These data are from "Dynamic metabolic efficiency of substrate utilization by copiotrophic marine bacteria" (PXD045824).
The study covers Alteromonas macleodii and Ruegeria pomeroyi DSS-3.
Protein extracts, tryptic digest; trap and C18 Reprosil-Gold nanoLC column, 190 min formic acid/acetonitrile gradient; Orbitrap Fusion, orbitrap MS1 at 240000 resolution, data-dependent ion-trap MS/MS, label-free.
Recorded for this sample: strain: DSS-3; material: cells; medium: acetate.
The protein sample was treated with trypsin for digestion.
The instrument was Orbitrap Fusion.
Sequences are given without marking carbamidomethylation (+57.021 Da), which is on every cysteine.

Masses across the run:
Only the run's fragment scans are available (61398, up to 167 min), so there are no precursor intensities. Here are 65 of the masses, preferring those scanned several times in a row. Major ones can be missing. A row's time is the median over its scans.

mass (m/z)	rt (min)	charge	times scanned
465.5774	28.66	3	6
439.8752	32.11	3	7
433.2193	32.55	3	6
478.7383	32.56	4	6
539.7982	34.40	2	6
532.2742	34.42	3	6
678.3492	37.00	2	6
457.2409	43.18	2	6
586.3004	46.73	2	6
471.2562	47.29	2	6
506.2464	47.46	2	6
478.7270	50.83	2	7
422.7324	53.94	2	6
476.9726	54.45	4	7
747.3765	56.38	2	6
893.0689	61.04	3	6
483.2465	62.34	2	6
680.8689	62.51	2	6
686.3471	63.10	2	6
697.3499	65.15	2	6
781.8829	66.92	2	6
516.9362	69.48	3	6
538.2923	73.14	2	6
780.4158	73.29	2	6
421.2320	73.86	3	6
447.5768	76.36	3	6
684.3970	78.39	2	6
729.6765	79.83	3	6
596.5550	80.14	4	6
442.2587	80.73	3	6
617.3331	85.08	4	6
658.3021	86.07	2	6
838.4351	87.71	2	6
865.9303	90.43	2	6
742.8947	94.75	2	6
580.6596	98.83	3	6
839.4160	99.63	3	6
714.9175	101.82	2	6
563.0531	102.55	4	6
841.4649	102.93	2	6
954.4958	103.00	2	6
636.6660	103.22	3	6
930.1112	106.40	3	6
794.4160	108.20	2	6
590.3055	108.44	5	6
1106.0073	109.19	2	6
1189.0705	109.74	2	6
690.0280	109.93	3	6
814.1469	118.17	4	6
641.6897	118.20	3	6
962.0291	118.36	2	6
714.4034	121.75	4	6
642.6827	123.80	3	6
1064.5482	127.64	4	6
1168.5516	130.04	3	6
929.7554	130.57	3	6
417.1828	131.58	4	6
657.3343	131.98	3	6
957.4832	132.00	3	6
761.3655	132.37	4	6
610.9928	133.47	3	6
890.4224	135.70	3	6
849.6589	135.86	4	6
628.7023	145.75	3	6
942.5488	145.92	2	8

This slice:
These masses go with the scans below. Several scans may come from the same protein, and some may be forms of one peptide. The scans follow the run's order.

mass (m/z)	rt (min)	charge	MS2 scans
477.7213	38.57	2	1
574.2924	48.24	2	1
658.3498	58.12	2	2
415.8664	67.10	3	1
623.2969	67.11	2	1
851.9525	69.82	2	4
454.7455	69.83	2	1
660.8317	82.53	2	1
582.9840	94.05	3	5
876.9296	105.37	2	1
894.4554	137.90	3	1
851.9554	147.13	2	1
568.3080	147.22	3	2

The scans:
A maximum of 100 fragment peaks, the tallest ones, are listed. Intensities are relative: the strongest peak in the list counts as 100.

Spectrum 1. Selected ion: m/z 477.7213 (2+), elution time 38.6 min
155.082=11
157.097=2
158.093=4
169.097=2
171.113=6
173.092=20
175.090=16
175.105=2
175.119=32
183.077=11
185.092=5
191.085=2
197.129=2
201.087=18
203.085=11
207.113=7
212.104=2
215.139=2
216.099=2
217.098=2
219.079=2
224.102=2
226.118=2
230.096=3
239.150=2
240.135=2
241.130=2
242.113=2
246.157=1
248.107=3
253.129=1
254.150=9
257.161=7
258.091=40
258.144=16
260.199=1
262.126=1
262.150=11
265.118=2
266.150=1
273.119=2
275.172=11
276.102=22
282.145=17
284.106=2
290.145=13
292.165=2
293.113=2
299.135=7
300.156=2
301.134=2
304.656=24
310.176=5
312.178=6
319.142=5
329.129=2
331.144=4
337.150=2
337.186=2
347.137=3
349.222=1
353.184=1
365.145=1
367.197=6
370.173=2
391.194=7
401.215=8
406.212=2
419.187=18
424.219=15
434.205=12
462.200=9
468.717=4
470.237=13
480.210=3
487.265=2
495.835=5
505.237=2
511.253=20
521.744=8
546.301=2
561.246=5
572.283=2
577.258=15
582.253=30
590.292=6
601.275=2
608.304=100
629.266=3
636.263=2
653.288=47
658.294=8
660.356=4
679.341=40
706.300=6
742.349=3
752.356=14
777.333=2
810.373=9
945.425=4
Suggested sequence: GSMAPSGGYK
Confidence in the match: 0.99
Peaks accounted for:
310.18  y2
367.20  y3
424.22  y4
511.25  y5
608.30  y6
304.66  y6++
679.34  y7
276.10  b3
347.14  b4
292.17  y2-H2O
406.21  y4-H2O
590.29  y6-H2O
258.09  b3-H2O
329.13  b4-H2O
248.11  a3
319.14  a4
468.72  p-H2O++
224.10  PSG-H2O internal
242.11  PSG internal
299.14  PSGG internal
365.15  SGGY internal
462.20  PSGGY internal
Apparently also in the isolation window: FNKPPAAEGEESR (3+, m/z 477.90): y1 175.12, y2 262.15, y3 391.19, b4 487.27, y5 577.26, y6 706.30, y7 777.33, y9 945.43

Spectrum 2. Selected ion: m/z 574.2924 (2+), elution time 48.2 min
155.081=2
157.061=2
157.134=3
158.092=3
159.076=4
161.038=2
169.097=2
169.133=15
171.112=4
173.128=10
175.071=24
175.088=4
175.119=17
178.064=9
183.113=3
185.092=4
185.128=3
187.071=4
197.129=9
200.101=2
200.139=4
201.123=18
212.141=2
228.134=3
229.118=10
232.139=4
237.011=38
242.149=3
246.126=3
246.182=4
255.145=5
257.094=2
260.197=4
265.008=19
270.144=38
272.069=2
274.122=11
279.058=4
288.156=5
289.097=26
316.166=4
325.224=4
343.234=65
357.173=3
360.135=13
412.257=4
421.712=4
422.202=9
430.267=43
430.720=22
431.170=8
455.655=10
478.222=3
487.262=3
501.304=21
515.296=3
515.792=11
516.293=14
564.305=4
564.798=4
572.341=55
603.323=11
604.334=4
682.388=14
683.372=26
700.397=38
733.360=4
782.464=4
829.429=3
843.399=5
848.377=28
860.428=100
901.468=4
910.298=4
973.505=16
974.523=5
Suggested sequence: SSICQAASPVK
Confidence in the match: 0.99
Peaks accounted for:
246.18  y2
343.23  y3
430.27  y4
501.30  y5
572.34  y6
700.40  y7
860.43  y8
430.72  y8++
973.51  y9
487.26  y9++
175.07  b2
288.16  b3
325.22  y3-H2O
412.26  y4-H2O
242.15  y5-H2O++
682.39  y7-H2O
683.37  y7-NH3
843.40  y8-NH3
421.71  y8-H2O++
422.20  y8-NH3++
157.06  b2-H2O
270.14  b3-H2O
159.08  AS internal
169.13  PV-CO internal
173.13  SI-CO internal
183.11  SI-H2O internal
185.09  SP internal
197.13  PV internal
200.10  QA internal
201.12  SI internal
246.13  IC-CO internal
274.12  IC internal
289.10  CQ internal
360.14  CQA internal
431.17  CQAA internal

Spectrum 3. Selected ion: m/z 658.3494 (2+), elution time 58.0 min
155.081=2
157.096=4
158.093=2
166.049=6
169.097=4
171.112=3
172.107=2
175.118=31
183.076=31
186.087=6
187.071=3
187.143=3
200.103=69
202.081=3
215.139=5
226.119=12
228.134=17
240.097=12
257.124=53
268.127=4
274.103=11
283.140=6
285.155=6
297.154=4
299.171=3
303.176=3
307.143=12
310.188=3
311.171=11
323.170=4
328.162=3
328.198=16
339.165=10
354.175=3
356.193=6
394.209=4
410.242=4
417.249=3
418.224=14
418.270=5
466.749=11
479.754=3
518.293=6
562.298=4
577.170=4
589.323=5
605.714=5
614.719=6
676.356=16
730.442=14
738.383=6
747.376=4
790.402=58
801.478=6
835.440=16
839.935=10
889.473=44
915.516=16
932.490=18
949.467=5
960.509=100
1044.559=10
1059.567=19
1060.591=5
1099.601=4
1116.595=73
Suggested sequence: AQGVAVNSATLER
Confidence in the match: 0.99
Peaks accounted for:
175.12  y1
417.25  y3
518.29  y4
589.32  y5
676.36  y6
790.40  y7
889.47  y8
960.51  y9
1059.57  y10
1116.60  y11
200.10  b2
257.12  b3
356.19  b4
158.09  y1-NH3
183.08  b2-NH3
240.10  b3-NH3
339.17  b4-NH3
172.11  a2
328.20  a4
157.10  GV internal
171.11  VA internal
186.09  QG internal
187.14  TL-CO internal
202.08  NS internal
215.14  TL internal
228.13  GVA internal
285.16  QGV internal

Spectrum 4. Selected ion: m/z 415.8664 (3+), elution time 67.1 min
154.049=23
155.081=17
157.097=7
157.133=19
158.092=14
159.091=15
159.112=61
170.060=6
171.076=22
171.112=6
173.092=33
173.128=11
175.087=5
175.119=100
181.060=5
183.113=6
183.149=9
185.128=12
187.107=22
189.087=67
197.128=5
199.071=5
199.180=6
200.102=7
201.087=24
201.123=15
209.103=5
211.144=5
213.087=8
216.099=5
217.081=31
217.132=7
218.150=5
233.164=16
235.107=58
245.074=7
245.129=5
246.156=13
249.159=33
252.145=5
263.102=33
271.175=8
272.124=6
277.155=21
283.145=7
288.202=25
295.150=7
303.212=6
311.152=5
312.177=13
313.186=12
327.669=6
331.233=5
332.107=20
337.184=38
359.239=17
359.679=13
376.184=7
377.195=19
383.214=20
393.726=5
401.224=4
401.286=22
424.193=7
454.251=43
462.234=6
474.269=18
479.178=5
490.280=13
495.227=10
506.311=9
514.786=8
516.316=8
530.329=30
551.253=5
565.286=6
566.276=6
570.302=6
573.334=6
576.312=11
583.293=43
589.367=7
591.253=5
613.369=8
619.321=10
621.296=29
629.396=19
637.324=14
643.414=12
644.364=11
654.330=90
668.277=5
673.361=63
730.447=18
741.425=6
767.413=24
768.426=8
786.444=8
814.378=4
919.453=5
Suggested sequence: SEDFIAEAAHR
Confidence in the match: 0.99
Peaks accounted for:
175.12  y1
312.18  y2
383.21  y3
454.25  y4
583.29  y5
654.33  y6
327.67  y6++
767.41  y7
217.08  b2
332.11  b3
479.18  b4
158.09  y1-NH3
295.15  y2-NH3
565.29  y5-H2O
283.15  y5-H2O++
199.07  b2-H2O
189.09  a2
272.12  AEA internal
376.18  DFI internal

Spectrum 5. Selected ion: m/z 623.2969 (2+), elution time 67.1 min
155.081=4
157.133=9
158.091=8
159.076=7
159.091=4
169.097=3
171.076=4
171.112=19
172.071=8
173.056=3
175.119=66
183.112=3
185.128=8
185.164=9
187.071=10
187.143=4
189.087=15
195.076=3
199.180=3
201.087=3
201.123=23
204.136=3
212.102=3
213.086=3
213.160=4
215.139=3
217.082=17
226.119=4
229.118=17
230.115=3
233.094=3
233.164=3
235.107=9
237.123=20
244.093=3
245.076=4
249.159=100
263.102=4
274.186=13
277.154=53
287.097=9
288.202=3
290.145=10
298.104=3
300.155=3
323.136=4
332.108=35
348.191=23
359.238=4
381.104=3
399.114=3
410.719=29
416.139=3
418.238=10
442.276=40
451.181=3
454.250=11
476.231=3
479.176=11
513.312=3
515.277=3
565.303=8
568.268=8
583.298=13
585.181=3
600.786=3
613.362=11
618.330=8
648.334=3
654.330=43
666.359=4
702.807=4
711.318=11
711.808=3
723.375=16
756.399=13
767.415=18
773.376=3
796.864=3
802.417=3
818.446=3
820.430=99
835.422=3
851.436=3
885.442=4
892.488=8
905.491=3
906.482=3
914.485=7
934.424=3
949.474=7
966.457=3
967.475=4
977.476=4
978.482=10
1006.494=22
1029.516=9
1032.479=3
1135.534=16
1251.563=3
The same neutral mass as scan 4, at another charge and at about the same time. Shared peaks include scan 4's b2, b3, b4, y1, y4, y5, y6 and y7.
Suggested sequence: SEDFIAEAAHR
Confidence in the match: 0.99
Peaks accounted for:
175.12  y1
454.25  y4
583.30  y5
654.33  y6
767.42  y7
914.49  y8
1029.52  y9
217.08  b2
332.11  b3
479.18  b4
158.09  y1-NH3
189.09  a2
451.18  a4

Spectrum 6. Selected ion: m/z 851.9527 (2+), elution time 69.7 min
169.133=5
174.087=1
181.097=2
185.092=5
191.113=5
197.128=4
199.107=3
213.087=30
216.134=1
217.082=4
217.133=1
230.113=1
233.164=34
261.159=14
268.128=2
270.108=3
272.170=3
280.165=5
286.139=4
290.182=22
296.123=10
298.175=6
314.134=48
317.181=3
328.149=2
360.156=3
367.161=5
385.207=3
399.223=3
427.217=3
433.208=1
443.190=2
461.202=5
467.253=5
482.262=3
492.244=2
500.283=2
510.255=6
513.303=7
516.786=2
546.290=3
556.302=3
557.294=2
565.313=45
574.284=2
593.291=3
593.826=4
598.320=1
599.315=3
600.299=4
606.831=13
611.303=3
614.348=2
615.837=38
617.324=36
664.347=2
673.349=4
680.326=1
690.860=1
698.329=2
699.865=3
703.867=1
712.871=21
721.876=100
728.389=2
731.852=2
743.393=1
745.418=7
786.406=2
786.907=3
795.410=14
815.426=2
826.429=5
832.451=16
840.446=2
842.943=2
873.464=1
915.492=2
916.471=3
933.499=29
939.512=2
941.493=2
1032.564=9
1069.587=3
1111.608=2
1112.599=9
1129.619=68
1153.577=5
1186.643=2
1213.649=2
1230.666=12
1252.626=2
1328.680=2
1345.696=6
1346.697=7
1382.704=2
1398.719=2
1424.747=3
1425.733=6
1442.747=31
Suggested sequence: TPFDLTDLVAELVNR
Confidence in the match: 0.35
Alternative assignments: TPDFLTDLVAELVNR - 0.25; none of these - 0.40
Two adjacent residues could be the other way round.
Peaks accounted for, taking the likeliest candidate:
1129.62  y10
565.31  y10++
199.11  b2
461.20  b4
574.28  b5
1111.61  y10-H2O
1112.60  y10-NH3
181.10  b2-H2O
443.19  b4-H2O
433.21  a4
546.29  a5
842.94  p-H2O++

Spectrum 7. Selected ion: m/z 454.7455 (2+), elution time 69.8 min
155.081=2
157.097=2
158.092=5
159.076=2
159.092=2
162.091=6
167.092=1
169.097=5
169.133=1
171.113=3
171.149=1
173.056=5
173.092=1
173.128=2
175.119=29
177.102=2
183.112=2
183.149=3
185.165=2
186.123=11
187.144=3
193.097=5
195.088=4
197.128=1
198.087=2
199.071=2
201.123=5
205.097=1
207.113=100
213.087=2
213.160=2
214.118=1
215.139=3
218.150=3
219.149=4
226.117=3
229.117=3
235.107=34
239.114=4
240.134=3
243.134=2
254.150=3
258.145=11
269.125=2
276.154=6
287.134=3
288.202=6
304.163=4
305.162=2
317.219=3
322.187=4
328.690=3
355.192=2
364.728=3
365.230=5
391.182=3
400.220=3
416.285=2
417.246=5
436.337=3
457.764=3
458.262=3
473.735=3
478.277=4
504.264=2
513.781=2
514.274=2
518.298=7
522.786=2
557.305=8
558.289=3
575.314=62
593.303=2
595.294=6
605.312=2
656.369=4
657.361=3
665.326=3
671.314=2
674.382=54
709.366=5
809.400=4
Suggested sequence: SFVGTLER
Confidence in the match: 0.99
Peaks accounted for:
175.12  y1
304.16  y2
417.25  y3
518.30  y4
575.31  y5
674.38  y6
235.11  b2
158.09  y1-NH3
287.13  y2-NH3
400.22  y3-NH3
557.31  y5-H2O
558.29  y5-NH3
656.37  y6-H2O
657.36  y6-NH3
328.69  y6-H2O++
207.11  a2
157.10  VG internal
159.08  GT internal
187.14  TL-CO internal
197.13  TL-H2O internal
215.14  TL internal
240.13  VGT-H2O internal
243.13  LE internal
258.15  VGT internal
Apparently also in the isolation window: NVVTHGFTLDEK (3+, m/z 453.90): b2 214.12, y2 276.15, y3 391.18, y4 504.26, y5 605.31, y7 809.40

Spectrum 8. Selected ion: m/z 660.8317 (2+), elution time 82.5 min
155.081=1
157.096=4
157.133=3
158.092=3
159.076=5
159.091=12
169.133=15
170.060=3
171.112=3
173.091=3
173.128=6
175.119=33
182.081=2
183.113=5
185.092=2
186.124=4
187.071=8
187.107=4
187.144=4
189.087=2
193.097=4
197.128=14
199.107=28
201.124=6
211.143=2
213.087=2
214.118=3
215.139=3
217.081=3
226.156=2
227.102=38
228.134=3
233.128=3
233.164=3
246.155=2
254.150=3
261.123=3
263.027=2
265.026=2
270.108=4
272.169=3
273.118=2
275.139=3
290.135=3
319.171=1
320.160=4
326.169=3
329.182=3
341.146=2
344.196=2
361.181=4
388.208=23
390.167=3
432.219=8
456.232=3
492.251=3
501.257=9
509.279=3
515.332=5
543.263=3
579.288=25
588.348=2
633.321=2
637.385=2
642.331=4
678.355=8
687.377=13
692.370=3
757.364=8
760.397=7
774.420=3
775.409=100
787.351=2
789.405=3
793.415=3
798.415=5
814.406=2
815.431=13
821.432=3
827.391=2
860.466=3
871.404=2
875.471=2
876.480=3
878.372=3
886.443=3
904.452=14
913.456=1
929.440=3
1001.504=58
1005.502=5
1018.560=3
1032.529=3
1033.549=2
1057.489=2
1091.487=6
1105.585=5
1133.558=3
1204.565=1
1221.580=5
Suggested sequence: VGYPEPVFAADR
Confidence in the match: 0.99
Peaks accounted for:
175.12  y1
361.18  y3
432.22  y4
579.29  y5
678.36  y6
775.41  y7
388.21  y7++
904.45  y8
1001.50  y9
501.26  y9++
1221.58  y11
157.10  b2
320.16  b3
158.09  y1-NH3
273.12  y2-NH3
886.44  y8-H2O
492.25  y9-H2O++
1204.57  y11-NH3
159.08  AD-CO internal
169.13  PV-CO internal
187.07  AD internal
197.13  PV internal
199.11  PE-CO internal
227.10  PE internal
233.13  YP-CO internal
261.12  YP internal
326.17  EPV internal
344.20  PVF internal
390.17  YPE internal
Apparently also in the isolation window: VTIADTATLGYNDVSHGSR (3+, m/z 659.66): b2 201.12, y3 319.17, y4 456.23, y5 543.26, y6 642.33, y8 871.40, y10 1091.49

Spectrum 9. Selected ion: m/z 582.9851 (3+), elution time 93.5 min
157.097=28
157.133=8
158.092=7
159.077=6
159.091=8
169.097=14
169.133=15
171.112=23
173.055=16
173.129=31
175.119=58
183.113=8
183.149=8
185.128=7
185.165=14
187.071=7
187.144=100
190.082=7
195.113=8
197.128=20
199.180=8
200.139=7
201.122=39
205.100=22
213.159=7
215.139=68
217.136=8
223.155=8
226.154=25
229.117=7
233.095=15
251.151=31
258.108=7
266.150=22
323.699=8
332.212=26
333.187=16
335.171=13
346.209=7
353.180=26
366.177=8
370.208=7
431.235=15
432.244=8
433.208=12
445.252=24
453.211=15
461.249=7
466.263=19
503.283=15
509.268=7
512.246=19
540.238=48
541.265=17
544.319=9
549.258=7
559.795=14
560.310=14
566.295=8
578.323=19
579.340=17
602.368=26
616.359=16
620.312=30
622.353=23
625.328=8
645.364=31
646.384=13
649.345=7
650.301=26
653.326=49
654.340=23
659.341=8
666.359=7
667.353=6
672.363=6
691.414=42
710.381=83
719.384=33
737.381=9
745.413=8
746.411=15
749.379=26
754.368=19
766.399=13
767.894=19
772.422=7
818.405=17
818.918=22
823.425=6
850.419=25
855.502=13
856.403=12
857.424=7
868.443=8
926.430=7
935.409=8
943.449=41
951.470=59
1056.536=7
Suggested sequence: no peptide assigned

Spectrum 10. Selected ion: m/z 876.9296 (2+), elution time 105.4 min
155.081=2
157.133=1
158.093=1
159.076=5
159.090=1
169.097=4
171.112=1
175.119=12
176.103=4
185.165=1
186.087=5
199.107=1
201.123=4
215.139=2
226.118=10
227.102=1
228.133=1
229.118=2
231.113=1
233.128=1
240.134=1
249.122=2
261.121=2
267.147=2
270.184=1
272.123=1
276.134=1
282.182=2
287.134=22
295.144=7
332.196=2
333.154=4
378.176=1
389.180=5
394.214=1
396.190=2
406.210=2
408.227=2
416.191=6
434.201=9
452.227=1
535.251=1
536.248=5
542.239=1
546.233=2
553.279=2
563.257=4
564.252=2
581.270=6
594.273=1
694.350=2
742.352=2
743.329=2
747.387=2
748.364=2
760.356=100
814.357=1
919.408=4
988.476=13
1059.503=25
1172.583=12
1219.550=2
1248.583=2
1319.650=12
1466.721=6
Suggested sequence: TGQFFIAIDPGATSGDR
Confidence in the match: 0.99
Peaks accounted for:
175.12  y1
535.25  y5
760.36  y8
988.48  y10
1059.50  y11
1172.58  y12
1466.72  y14
159.08  b2
287.13  b3
434.20  b4
581.27  b5
694.35  b6
1319.65  b13
158.09  y1-NH3
742.35  y8-H2O
743.33  y8-NH3
416.19  b4-H2O
563.26  b5-H2O
564.25  b5-NH3
747.39  b7-H2O
748.36  b7-NH3
406.21  a4
553.28  a5
155.08  PG internal
186.09  GQ internal
201.12  ID-CO internal
226.12  PGA internal
229.12  ID internal
267.15  FF-CO internal
276.13  QF internal
295.14  FF internal
332.20  FIA internal
333.15  GQF internal
408.23  FFI internal

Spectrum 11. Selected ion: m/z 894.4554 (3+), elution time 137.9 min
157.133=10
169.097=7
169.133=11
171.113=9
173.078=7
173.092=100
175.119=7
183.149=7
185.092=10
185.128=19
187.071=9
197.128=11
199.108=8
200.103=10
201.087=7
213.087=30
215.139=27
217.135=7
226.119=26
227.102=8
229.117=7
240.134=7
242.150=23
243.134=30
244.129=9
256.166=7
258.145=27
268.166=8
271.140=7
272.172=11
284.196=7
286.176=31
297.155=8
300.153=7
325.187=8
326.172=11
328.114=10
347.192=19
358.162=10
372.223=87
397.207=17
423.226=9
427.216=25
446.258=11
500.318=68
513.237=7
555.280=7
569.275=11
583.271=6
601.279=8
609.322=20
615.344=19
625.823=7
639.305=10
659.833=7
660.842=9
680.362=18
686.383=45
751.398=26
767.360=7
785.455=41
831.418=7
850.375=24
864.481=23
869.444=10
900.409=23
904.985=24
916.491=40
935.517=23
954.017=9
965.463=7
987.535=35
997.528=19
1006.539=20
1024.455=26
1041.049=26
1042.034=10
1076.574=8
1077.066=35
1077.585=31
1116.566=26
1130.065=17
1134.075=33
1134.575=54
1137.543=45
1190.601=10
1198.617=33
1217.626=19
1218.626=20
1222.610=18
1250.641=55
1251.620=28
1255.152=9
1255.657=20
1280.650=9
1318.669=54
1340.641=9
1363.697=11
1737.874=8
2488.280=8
Suggested sequence: no peptide assigned

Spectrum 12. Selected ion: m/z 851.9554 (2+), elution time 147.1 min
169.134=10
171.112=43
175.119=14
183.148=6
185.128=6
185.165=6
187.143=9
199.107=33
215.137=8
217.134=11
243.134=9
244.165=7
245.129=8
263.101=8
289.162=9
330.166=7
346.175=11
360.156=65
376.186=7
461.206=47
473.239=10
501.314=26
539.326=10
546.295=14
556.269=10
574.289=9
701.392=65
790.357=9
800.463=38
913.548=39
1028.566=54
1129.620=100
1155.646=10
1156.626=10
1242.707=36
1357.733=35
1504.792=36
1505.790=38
Suggested sequence: TPFDLTDLVAELVNR
Confidence in the match: 0.99
Peaks accounted for:
175.12  y1
289.16  y2
501.31  y4
701.39  y6
800.46  y7
913.55  y8
1028.57  y9
1129.62  y10
1242.71  y11
1357.73  y12
1504.79  y13
199.11  b2
346.18  b3
461.21  b4
574.29  b5
790.36  b7
556.27  b5-H2O
171.11  a2
546.30  a5
187.14  LT-CO internal
215.14  LT internal
217.13  PF-CO internal
243.13  EL internal
245.13  PF internal
263.10  FD internal
330.17  DLT internal
360.16  PFD internal
376.19  FDL internal
473.24  PFDL internal
1505.79  y13 M+1

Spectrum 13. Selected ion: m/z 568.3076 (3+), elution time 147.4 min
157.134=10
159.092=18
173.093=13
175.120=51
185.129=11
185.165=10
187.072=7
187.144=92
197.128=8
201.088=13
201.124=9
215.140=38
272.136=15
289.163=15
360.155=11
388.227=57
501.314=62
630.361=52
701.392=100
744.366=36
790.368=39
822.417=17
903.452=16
Same neutral mass as scan 12, in a different charge state and at about the same time. The peaks in common include scan 12's b7, y1, y2, y4 and y6.
Suggested sequence: TPFDLTDLVAELVNR
Confidence in the match: 0.90
Peaks accounted for:
175.12  y1
289.16  y2
388.23  y3
501.31  y4
630.36  y5
701.39  y6
790.37  b7
903.45  b8
272.14  y2-NH3
173.09  AE-CO internal
187.14  LT-CO internal
197.13  LT-H2O internal
201.09  AE internal
215.14  LT internal
360.16  PFD internal

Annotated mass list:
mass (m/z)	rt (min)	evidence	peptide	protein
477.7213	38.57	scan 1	GSMAPSGGYK	comC
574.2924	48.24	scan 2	SSICQAASPVK	truA
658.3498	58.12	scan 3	AQGVAVNSATLER	comC
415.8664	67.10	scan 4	SEDFIAEAAHR	histidine kinase (Q5LWY2)
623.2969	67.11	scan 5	SEDFIAEAAHR	histidine kinase (Q5LWY2)
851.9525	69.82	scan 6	TPFDLTDLVAELVNR (only a guess)	histidine kinase (Q5LWY2), if the peptide is right
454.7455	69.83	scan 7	SFVGTLER	truA
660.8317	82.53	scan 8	VGYPEPVFAADR	truA
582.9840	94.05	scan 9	unlabelled	-
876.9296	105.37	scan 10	TGQFFIAIDPGATSGDR	comC
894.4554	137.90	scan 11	unlabelled	-
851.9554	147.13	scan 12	TPFDLTDLVAELVNR	histidine kinase (Q5LWY2)
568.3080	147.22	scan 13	TPFDLTDLVAELVNR	histidine kinase (Q5LWY2)

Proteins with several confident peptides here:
- Scans 1, 3 and 10: 3 peptides of (2R)-3-sulfolactate dehydrogenase (comC, Q5LNL6). These scans cover residues 222-231, 268-284 and 318-330 of its 337 residues.
- Scans 2, 7 and 8: 3 peptides of tRNA pseudouridine synthase A (truA, Q5LNR0). These scans cover residues 159-169, 203-210 and 247-258 of its 262 residues.
- Scans 4, 5, 12 and 13: 2 peptides of histidine kinase (SPO0188, Q5LWY2). These scans cover residues 242-252 and 313-327 of its 461 residues. Scan 6 may belong here too.